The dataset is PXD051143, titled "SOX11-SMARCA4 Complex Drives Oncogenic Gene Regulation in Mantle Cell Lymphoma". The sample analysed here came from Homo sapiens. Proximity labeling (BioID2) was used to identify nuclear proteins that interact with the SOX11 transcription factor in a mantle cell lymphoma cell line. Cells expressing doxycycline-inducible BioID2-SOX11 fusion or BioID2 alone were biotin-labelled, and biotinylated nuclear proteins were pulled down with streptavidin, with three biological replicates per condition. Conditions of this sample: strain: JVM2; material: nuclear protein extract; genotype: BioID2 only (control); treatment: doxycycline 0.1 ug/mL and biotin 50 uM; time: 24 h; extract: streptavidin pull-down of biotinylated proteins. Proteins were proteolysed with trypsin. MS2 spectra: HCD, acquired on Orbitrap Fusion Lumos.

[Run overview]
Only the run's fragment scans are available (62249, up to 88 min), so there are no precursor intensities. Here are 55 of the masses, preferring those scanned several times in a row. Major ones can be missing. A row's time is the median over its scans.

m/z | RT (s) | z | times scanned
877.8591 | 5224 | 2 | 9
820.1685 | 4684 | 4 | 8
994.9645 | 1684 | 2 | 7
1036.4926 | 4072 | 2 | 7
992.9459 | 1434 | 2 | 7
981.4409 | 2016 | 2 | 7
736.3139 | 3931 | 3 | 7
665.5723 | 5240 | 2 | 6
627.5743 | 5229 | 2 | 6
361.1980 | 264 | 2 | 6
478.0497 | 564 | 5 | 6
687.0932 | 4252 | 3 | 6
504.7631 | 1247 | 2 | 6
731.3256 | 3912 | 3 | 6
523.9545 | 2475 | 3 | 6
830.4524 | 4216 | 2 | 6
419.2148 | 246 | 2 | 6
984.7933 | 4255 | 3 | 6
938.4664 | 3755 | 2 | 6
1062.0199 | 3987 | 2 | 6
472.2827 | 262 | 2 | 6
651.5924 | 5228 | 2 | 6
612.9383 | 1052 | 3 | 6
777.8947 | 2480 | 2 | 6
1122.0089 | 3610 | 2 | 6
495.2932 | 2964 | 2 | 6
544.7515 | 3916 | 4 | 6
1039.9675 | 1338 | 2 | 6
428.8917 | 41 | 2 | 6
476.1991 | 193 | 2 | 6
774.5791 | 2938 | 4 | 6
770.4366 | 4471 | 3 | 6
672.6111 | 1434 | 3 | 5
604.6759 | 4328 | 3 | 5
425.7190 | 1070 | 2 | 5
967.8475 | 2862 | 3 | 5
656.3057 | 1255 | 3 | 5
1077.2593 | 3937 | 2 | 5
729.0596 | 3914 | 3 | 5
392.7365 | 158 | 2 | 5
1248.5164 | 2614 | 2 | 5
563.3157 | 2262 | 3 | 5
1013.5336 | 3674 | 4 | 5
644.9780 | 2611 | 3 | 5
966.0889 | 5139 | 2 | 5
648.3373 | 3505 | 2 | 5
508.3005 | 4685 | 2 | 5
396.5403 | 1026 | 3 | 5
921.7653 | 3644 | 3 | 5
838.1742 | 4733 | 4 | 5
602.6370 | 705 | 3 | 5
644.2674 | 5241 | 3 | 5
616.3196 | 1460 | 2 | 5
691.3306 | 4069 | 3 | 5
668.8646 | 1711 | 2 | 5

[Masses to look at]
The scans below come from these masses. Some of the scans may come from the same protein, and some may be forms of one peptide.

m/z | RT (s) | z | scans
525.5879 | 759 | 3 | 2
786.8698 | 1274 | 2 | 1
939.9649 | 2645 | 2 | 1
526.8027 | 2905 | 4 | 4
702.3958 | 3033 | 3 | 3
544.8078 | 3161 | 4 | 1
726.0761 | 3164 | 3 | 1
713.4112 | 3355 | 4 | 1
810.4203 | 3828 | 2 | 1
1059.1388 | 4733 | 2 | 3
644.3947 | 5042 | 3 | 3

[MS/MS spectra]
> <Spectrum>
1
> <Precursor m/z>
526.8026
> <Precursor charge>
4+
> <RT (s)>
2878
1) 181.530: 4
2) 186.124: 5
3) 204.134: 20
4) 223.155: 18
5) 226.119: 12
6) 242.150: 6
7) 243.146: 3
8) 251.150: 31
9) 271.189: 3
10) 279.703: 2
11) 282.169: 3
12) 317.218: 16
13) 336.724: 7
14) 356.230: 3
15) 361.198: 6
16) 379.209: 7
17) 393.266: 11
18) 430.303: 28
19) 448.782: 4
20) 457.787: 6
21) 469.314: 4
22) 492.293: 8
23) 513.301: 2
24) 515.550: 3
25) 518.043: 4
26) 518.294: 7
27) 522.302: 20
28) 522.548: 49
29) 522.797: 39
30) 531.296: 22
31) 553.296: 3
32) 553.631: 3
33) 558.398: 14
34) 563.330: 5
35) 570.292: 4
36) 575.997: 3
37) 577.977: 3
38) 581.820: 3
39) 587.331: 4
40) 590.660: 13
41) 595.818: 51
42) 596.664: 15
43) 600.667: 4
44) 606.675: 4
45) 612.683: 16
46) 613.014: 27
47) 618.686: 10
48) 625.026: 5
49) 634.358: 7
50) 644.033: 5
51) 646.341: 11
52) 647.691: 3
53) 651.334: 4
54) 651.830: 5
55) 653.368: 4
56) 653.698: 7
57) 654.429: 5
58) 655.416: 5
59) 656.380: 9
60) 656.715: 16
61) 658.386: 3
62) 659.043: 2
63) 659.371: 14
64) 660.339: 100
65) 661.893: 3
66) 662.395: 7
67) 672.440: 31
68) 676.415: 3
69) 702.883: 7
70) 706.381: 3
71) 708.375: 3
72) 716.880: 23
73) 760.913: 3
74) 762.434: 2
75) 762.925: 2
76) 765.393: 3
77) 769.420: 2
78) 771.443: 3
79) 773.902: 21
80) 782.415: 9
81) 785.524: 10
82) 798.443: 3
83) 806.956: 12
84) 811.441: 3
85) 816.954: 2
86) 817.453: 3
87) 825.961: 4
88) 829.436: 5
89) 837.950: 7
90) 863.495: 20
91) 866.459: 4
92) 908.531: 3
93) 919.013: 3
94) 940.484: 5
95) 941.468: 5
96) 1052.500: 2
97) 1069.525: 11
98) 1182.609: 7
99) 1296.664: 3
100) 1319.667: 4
Annotated peaks:
b11++ 660.339
b10++ 595.818
precursor-NH3++++ 522.548
precursor-NH3++++ isotope 522.797
b2 251.150
y6 672.440
y4 430.303
b12++ 716.880
b9++ 531.296
b13++ 773.902
y15++ 863.495
y2 204.134
a2 223.155
y3 317.218
y17+++ isotope 656.715
b15+++ 596.664
y5 558.398
y14++ 806.956
y7++ 393.266
y7 785.524
y16+++ 618.686
y17+++ 656.380
b4 492.293
b16+++ 634.358
b3 379.209
b17+++ isotope 653.698
y6++ 336.724
b14++ 837.950
b3-H2O 361.198
y8++ 457.787
int. LQ 242.150
b5 563.330
b14-NH3++ 829.436
b11-NH3++ 651.830
y6-NH3 655.416
y2-H2O 186.124
b17+++ 653.368
int. LNKL 469.314
y8-H2O++ 448.782
b11-H2O++ 651.334
b11 1319.667
b13-NH3++ 765.393
int. LNK 356.230
int. NK 243.146
y12-NH3++ 706.381
b6 676.415
y5-NH3++ 271.189
y15+++ 575.997
y13++ 771.443
y14-NH3++ 798.443
b5++ 282.169
y16-NH3++ 919.013
y13-H2O++ 762.434
y13-NH3++ 762.925
y9-H2O++ 513.301
y5++ 279.703
Candidate sequences:
  HLQLAIRNDEELNKLLGK (secure)

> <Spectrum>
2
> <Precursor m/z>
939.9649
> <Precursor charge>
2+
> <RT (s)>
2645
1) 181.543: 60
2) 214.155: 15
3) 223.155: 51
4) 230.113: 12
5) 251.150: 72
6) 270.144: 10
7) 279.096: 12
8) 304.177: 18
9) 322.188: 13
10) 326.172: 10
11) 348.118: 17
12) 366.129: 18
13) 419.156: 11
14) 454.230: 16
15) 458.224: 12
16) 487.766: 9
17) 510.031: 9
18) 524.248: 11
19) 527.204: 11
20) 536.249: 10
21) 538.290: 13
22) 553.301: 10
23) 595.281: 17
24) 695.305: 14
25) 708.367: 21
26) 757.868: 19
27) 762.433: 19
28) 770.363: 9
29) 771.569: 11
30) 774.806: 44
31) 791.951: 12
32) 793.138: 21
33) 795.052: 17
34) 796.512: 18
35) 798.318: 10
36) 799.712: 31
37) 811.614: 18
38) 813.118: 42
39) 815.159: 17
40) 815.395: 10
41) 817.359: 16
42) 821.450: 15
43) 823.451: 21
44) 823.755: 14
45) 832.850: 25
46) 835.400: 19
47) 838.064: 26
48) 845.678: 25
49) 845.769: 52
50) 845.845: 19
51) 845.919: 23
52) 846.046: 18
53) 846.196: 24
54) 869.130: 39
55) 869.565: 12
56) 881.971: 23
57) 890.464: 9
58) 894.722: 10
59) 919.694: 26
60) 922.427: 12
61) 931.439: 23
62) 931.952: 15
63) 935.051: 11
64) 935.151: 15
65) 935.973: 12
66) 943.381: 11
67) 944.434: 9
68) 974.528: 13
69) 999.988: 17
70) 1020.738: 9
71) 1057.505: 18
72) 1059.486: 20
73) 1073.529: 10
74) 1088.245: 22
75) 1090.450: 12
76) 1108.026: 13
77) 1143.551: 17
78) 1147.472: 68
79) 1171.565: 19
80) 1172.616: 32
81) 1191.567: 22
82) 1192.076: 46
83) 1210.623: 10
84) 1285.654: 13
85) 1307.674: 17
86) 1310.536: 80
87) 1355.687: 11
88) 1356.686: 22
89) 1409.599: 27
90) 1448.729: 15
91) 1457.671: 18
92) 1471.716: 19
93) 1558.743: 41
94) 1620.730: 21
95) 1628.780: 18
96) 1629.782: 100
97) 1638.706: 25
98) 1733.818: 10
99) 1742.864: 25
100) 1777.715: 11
Annotated peaks:
b2 251.150
a2 223.155
b7 708.367
y9 1171.565
y14 1628.780
b3-H2O 304.177
b6 595.281
b8 821.450
y4 538.290
b3 322.188
b5 524.248
y11 1355.687
y6 815.395
y13-H2O++ 770.363
y7 944.434
Candidate sequences:
  HLASDAIINENYDYLK (secure)

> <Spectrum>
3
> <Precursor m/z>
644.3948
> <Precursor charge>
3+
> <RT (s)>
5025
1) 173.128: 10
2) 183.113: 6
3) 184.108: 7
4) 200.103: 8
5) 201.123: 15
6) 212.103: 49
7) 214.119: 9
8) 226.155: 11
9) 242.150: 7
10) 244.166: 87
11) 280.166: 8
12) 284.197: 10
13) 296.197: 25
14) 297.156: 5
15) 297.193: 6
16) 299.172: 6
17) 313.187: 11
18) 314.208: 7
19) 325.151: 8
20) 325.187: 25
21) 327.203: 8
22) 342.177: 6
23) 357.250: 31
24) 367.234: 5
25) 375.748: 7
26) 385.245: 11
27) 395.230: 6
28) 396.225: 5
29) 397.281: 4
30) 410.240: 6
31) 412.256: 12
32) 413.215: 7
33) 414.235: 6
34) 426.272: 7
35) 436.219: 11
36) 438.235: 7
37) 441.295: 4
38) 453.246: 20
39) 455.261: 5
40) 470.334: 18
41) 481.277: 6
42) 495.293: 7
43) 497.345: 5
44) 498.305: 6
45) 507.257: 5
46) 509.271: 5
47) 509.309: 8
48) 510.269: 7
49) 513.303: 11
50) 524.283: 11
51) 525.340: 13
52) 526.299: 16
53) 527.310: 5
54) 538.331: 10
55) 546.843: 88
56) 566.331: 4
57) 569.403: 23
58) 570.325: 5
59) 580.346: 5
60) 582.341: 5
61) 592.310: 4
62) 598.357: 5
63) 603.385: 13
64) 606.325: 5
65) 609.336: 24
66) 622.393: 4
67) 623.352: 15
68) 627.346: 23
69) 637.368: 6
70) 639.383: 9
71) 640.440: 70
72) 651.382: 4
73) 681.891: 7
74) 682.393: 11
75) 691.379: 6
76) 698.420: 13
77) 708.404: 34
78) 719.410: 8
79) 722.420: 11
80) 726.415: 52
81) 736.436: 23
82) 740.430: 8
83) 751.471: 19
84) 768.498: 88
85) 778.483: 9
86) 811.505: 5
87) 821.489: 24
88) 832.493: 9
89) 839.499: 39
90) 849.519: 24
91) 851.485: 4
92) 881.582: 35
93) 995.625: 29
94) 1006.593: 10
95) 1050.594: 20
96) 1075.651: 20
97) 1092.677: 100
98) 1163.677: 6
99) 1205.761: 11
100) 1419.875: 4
Annotated peaks:
y10 1092.677
y10++ 546.843
y7 768.498
y2 244.166
y6 640.440
b8 726.415
int. PN 212.103
b9 839.499
y8 881.582
b8-H2O 708.404
y3 357.250
y9 995.625
int. LPN 325.187
b3-H2O 296.197
b9-H2O 821.489
b7-H2O 609.336
b7 627.346
y5 569.403
b11 1050.594
y10-NH3 1075.651
int. PNIQ 453.246
y7-NH3 751.471
y4 470.334
int. PNIQAV 623.352
b2 201.123
y11++ 603.385
a8 698.420
int. IQAV 412.256
int. IAQ 313.187
b5 513.303
b4 385.245
int. PNIQA 524.283
y2-H2O 226.155
y11 1205.761
a2 173.128
int. AVL 284.197
y10-NH3++ 538.331
int. GGV 214.119
int. GGVL 327.203
int. AQ 200.103
int. PN-CO 184.108
b3 314.208
int. IQ 242.150
b5-H2O 495.293
b12 1163.677
int. QAV 299.172
b2-H2O 183.113
int. QGGV 342.177
int. TIAQ 414.235
b4-H2O 367.234
a9 811.505
b6 570.325
y8++ 441.295
int. AVLL 397.281
Candidate sequences:
  VTIAQGGVLPNIQAVLLPK (secure)

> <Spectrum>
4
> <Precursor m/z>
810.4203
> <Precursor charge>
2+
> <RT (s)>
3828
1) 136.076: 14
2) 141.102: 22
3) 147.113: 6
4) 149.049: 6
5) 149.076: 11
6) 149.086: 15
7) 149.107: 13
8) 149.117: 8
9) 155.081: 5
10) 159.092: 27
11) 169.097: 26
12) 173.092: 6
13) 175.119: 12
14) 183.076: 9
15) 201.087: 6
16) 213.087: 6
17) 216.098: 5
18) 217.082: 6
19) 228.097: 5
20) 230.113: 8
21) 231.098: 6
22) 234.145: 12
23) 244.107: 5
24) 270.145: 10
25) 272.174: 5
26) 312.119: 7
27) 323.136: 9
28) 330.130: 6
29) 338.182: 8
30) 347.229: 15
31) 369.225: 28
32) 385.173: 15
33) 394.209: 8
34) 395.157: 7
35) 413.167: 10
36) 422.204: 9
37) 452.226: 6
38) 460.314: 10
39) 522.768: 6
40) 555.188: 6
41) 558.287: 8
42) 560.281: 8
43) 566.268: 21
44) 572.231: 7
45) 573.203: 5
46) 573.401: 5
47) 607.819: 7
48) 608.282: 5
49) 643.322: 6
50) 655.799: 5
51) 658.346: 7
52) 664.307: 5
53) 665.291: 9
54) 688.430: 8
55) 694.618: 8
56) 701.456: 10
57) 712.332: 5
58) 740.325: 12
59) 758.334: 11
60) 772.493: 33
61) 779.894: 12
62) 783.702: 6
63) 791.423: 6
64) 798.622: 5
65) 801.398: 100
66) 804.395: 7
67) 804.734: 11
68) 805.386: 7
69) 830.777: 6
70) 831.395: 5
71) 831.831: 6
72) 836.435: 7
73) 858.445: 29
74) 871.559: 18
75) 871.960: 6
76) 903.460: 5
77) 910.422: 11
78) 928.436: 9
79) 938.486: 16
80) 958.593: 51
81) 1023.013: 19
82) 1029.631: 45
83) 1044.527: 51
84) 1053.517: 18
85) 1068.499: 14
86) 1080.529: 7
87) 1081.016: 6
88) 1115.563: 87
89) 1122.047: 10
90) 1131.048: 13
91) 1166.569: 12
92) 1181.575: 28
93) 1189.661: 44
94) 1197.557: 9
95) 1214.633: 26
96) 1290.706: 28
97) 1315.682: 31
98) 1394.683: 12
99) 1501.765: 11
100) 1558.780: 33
Annotated peaks:
y9 958.593
y10 1029.631
y11 1189.661
y7 772.493
y12 1290.706
y8 871.559
y3 347.229
y2 234.145
b4-H2O 413.167
y6 701.456
y4 460.314
b2-H2O 183.076
b3-H2O 312.119
b2 201.087
a2 173.092
b3 330.130
y1 147.113
y5 573.401
b5-H2O 573.203
Candidate sequences:
  EAETC(+57.02)ASVAQLLLSK (secure)

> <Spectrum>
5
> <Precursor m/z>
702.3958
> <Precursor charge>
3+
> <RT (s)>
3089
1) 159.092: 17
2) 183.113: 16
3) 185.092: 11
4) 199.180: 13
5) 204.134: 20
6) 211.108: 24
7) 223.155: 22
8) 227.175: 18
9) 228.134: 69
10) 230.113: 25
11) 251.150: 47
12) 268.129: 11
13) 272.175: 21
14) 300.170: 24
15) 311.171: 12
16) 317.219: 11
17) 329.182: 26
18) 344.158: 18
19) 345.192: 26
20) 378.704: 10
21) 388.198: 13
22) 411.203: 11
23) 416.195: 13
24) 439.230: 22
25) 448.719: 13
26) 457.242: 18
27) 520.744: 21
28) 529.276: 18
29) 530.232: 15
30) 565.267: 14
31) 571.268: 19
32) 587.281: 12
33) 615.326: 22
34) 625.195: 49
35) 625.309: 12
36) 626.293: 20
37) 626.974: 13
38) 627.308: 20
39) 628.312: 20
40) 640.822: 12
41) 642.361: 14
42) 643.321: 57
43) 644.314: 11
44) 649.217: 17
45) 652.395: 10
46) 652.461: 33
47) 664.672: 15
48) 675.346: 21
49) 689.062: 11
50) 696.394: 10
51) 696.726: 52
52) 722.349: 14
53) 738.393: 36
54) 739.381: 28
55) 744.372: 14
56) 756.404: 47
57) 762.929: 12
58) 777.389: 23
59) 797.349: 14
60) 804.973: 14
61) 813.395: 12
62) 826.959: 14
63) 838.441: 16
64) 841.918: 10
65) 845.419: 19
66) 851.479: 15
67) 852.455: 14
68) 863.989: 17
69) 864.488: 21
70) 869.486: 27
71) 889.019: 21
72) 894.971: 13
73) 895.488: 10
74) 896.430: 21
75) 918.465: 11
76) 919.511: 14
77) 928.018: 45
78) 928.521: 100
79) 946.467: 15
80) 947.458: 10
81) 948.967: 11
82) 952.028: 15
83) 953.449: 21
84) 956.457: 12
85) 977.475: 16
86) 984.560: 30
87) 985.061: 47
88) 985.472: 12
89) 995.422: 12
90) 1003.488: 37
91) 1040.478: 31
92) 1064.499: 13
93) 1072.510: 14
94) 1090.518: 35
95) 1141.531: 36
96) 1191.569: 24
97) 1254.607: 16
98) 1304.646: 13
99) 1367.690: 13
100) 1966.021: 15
Annotated peaks:
y16++ isotope 928.521
precursor-NH3+++ 696.726
y17++ isotope 985.061
b2 251.150
y16++ 928.018
y17++ 984.560
a2 223.155
y15++ isotope 864.488
y2 204.134
y15++ 863.989
b14++ 838.441
y16-NH3++ 919.511
y13-H2O++ 762.929
y3 317.219
precursor-H2O+++ 696.394
Candidate sequences:
  HLQLAIRNDEELN(+0.98)KLLGK (outside chance)
  HLQLAIRN(+0.98)DEELNKLLGK (outside chance)
These differ only in where the modification sits.

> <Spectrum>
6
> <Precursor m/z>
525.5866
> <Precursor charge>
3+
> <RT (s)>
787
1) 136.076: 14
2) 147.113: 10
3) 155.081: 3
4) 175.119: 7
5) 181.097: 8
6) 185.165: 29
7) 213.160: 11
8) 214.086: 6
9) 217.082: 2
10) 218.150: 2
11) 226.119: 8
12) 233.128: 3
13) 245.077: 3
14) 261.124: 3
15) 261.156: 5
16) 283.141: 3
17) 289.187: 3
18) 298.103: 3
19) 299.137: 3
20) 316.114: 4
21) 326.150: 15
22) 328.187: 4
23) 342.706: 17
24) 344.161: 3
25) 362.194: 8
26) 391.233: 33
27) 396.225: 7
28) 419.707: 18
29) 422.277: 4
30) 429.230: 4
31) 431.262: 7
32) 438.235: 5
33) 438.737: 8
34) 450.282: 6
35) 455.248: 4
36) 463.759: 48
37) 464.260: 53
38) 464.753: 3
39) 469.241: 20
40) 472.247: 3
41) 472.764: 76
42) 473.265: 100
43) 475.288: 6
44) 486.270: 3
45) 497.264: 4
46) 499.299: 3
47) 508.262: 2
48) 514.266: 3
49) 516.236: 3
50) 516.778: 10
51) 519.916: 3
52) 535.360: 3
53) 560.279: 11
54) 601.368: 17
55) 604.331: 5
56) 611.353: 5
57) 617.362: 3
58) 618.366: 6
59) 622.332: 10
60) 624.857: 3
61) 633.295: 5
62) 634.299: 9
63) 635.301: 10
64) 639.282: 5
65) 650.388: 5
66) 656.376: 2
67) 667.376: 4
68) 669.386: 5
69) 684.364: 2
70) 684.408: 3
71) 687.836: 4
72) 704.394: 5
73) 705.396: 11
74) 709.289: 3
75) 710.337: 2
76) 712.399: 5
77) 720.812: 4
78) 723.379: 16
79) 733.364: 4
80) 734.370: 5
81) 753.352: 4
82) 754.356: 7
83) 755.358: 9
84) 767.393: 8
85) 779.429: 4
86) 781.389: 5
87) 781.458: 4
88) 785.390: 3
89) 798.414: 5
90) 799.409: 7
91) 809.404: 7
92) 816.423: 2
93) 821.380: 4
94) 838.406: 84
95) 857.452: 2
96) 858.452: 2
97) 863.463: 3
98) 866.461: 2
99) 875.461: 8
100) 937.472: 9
Annotated peaks:
y1 147.113
y5 650.388
y11++ 687.836
y6 779.429
y3 422.277
b6 709.289
y4 535.360
precursor-NH3+++ 519.916
y7 866.461
Candidate sequences:
  AEHQQDSEDLFKK (probable)

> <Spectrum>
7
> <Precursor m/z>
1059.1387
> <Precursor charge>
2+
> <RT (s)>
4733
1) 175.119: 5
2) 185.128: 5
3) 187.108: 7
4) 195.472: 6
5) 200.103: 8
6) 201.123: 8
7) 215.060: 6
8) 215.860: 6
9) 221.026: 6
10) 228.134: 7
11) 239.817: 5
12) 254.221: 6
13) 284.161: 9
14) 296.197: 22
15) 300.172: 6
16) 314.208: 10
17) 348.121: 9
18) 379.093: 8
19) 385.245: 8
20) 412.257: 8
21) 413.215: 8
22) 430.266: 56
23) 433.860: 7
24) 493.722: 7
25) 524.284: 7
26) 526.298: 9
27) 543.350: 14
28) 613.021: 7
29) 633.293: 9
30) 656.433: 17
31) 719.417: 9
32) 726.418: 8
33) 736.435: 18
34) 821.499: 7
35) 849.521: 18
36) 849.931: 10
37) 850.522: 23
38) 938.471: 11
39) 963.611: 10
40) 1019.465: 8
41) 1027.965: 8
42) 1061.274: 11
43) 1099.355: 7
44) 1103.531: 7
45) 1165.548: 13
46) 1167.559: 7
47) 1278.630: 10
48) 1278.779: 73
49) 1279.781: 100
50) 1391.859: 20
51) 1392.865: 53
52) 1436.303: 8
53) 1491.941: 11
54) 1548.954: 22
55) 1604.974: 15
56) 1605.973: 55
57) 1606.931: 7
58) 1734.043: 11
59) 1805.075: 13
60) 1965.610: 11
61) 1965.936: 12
Annotated peaks:
y11 isotope 1279.781
y11 1278.779
y3 430.266
b3-H2O 296.197
y12 1391.859
y5 656.433
y15 1604.974
y4 543.350
b3 314.208
y3-H2O 412.257
b8 726.418
b4 385.245
b2 201.123
int. PNIQA 524.284
Candidate sequences:
  VTIAQGGVLPNIQAVLLPK(+58.01)K (outside chance)

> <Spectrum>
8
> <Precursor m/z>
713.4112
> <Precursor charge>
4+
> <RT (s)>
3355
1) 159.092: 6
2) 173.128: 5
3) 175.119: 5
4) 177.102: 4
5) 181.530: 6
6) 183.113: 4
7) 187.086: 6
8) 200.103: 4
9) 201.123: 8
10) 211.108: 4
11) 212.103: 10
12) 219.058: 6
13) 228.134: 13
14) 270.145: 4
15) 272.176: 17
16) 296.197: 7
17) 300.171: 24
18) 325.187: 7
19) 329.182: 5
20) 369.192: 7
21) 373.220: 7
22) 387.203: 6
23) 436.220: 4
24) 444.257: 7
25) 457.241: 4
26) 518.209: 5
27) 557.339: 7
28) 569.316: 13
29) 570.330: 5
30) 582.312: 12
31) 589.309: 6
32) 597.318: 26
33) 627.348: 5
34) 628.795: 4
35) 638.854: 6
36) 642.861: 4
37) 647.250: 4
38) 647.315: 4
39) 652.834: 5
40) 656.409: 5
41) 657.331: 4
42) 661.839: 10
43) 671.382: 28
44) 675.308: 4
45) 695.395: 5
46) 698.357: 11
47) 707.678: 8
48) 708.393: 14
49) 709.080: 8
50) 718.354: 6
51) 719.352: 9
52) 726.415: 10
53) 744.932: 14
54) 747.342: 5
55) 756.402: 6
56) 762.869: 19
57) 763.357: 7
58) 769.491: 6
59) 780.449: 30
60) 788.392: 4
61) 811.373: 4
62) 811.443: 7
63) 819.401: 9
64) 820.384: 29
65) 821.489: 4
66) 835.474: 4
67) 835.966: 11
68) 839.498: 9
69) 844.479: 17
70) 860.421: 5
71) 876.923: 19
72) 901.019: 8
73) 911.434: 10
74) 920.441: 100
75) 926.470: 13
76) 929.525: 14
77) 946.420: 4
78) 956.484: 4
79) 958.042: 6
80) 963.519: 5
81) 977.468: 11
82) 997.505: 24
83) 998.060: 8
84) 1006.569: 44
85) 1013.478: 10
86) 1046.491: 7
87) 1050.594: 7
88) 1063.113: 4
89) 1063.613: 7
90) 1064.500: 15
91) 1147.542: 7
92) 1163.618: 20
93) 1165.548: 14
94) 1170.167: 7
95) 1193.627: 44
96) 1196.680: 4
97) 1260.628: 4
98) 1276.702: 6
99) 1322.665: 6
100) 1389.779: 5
Annotated peaks:
y17++ 1006.569
y13++ 780.449
y17+++ 671.382
y9 1163.618
y14++ 844.479
y12++ 744.932
int. NI 228.134
y9++ 582.312
y14-NH3++ 835.966
b8 726.415
int. PN 212.103
b9 839.498
y18+++ 709.080
b2 201.123
y17-NH3++ 998.060
y15++ 901.019
y18++ isotope 1063.613
b3-H2O 296.197
int. LPN 325.187
b11 1050.594
y10++ 638.854
y16++ 958.042
y10 1276.702
a2 173.128
y11++ 695.395
b7 627.348
y11 1389.779
b6 570.330
y18++ 1063.113
b2-H2O 183.113
b9-H2O 821.489
y14-H2O++ 835.474
int. AQ 200.103
Candidate sequences:
  VTIAQGGVLPNIQAVLLPKKTESHHK(+72.02) (outside chance)
  VTIAQGGVLPNIQAVLLPK(+72.02)KTESHHK (outside chance)
  VTIAQGGVLPNIQAVLLPKK(+72.02)TESHHK (outside chance)
These differ only in where the modification sits.

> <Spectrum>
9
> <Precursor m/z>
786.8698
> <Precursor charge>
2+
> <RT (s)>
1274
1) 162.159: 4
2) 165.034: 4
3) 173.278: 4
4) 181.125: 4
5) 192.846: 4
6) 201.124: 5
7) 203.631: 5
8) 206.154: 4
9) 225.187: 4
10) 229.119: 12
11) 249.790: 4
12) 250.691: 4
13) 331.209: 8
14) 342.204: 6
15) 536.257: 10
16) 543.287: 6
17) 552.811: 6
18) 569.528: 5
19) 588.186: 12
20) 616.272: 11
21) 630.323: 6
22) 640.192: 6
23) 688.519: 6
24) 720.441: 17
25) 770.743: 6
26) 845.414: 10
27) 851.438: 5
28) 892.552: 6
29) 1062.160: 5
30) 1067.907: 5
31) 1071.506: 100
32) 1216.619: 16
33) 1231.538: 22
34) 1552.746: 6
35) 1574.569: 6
Annotated peaks:
y10 1071.506
y11 1231.538
b2 229.119
y11++ 616.272
y10++ 536.257
y8 845.414
y3 331.209
y5 543.287
b3 342.204
y6 630.323
a2 201.124
Candidate sequences:
  EVLC(+57.02)PESQSPN(+0.98)GVR (secure)

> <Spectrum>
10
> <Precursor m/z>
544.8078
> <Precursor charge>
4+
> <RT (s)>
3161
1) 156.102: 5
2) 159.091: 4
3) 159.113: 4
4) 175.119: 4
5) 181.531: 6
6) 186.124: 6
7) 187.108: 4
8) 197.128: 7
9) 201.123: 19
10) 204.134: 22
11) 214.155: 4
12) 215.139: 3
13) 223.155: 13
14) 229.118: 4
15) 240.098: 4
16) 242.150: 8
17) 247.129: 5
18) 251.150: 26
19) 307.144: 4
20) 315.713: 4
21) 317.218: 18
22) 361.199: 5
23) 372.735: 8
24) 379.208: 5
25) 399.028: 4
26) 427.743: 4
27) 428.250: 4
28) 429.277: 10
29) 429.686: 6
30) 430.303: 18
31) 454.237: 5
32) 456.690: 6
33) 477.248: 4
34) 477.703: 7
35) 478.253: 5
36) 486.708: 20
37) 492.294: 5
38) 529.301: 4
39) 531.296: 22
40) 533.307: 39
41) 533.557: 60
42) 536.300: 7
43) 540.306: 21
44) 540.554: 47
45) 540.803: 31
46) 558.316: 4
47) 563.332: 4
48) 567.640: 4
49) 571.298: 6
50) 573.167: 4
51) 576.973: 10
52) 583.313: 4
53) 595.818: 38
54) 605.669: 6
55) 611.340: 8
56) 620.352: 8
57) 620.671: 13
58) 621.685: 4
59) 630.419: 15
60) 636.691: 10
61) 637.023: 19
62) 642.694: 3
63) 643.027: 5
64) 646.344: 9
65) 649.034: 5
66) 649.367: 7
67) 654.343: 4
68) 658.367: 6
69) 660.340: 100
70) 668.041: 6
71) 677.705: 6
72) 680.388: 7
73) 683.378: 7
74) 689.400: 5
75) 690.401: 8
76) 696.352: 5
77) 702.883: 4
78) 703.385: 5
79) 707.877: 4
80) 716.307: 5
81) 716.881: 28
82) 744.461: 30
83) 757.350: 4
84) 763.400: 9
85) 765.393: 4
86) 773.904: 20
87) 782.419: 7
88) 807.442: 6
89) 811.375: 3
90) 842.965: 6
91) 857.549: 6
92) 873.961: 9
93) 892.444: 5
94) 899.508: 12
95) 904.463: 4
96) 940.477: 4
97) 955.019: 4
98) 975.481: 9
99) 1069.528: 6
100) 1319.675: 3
Against scan 1, the neutral mass is about 72.02 Da heavier. Shared peaks include that scan's b10++, b11, b11++, b12++, b13++, y2, y3 and y4. Shifted by that mass, divided by the ion's charge: scan 1's b14++ to 873.961, b15+++ to 620.671, b16+++ to 658.367, y5 to 630.419, y5++ to 315.713.
Annotated peaks:
b11++ 660.340
precursor-NH3++++ 540.554
b10++ 595.818
precursor-NH3++++ isotope 540.803
y6 744.461
b12++ 716.881
b2 251.150
y2 204.134
b9++ 531.296
precursor-H2O++++ 540.306
b13++ 773.904
y4 430.303
y3 317.218
y5 630.419
b15+++ 620.671
a2 223.155
y15++ 899.508
y7++ 429.277
b14++ 873.961
y6++ 372.735
int. LQ 242.150
y17+++ 680.388
y7 857.549
b16+++ 658.367
y2-H2O 186.124
y14++ 842.965
y13++ 807.442
b4 492.294
b3-H2O 361.199
b12+++ 478.253
b3 379.208
y16+++ isotope 643.027
int. LNK(+72.02) 428.250
y2-NH3 187.108
y5++ 315.713
b5 563.332
b13-NH3++ 765.393
b12-H2O++ 707.877
int. LQ-CO 214.155
y16-NH3++ 955.019
y9++ 558.316
y3++ 159.113
y16+++ 642.694
b11 1319.675
Candidate sequences:
  HLQLAIRNDEELNK(+72.02)LLGK (favoured)

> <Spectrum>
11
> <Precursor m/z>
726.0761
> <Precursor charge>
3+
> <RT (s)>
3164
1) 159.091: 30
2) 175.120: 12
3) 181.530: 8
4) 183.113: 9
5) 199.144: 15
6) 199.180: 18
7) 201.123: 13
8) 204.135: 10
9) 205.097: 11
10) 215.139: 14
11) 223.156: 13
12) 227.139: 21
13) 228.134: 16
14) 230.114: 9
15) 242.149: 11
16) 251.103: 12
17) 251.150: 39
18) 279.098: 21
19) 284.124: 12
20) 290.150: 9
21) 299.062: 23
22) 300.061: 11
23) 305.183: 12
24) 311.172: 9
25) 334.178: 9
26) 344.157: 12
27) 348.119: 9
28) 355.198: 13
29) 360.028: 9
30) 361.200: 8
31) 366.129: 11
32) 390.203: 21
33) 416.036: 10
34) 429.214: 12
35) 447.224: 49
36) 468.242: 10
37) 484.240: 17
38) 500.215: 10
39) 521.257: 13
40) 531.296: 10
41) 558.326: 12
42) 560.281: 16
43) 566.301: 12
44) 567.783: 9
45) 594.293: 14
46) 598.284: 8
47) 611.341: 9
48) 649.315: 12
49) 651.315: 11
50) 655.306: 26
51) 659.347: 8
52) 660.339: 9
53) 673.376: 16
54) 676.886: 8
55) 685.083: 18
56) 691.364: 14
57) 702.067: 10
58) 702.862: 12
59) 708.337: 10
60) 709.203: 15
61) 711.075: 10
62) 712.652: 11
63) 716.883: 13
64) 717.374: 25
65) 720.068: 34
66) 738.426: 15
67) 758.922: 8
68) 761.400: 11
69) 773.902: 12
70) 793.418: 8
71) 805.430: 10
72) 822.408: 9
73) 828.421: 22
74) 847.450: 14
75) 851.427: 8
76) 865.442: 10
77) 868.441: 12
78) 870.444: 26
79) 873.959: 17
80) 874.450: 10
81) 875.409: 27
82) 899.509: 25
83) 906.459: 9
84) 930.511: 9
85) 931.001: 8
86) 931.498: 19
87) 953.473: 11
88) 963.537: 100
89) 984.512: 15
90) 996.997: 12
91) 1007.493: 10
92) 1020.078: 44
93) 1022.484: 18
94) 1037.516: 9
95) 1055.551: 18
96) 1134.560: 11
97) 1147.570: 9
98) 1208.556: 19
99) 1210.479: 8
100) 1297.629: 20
Relative to scan 1, this peptide measures about 72.03 Da heavier. The peaks in common include scan 1's b2, b9++, b11++, b12++, b13++ and y2. Shifted by that mass, divided by the ion's charge: scan 1's b14++ to 873.959, y15++ to 899.509.
Annotated peaks:
y16++ 963.537
y17++ 1020.078
b2 251.150
precursor-H2O+++ 720.068
y15++ 899.509
b14++ 873.959
a2 223.156
b12++ 716.883
b13++ 773.902
y2 204.135
b14-NH3++ 865.442
b9++ 531.296
b15++ 930.511
b11++ 660.339
b3-H2O 361.200
Candidate sequences:
  HLQLAIRNDEELNK(+72.02)LLGK (favoured)

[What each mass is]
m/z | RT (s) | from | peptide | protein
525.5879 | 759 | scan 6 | AEHQQDSEDLFKK | SUN2
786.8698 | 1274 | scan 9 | EVLC(+57.02)PESQSPN(+0.98)GVR | RRP1B
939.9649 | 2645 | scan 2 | HLASDAIINENYDYLK | NUP98
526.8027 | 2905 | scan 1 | HLQLAIRNDEELNKLLGK | H2AC12 (or a close relative)
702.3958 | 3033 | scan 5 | HLQLAIRNDEELN(+0.98)KLLGK (only a guess) | H2AC12 (or a close relative), if the peptide is right
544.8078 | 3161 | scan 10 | HLQLAIRNDEELNK(+72.02)LLGK (uncertain) | H2AC12 (or a close relative), if the peptide is right
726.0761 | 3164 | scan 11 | HLQLAIRNDEELNK(+72.02)LLGK (uncertain) | H2AC12 (or a close relative), if the peptide is right
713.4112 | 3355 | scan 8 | VTIAQGGVLPNIQAVLLPKKTESHHK(+72.02) (only a guess) | H2AC12 (or a close relative), if the peptide is right
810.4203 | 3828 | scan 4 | EAETC(+57.02)ASVAQLLLSK | KDM5A
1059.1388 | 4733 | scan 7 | VTIAQGGVLPNIQAVLLPK(+58.01)K (only a guess) | H2AC12 (or a close relative), if the peptide is right
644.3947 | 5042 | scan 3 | VTIAQGGVLPNIQAVLLPK | H2AC12 (or a close relative)

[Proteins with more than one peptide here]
- Scans 1 and 3: 2 peptides of Histone H2A type 1-H (H2AC12, Q96KK5). These scans cover residues 83-119 of its 128 residues. Each could also come from a close relative. Scans 5, 7, 8, 10 and 11 may belong here too.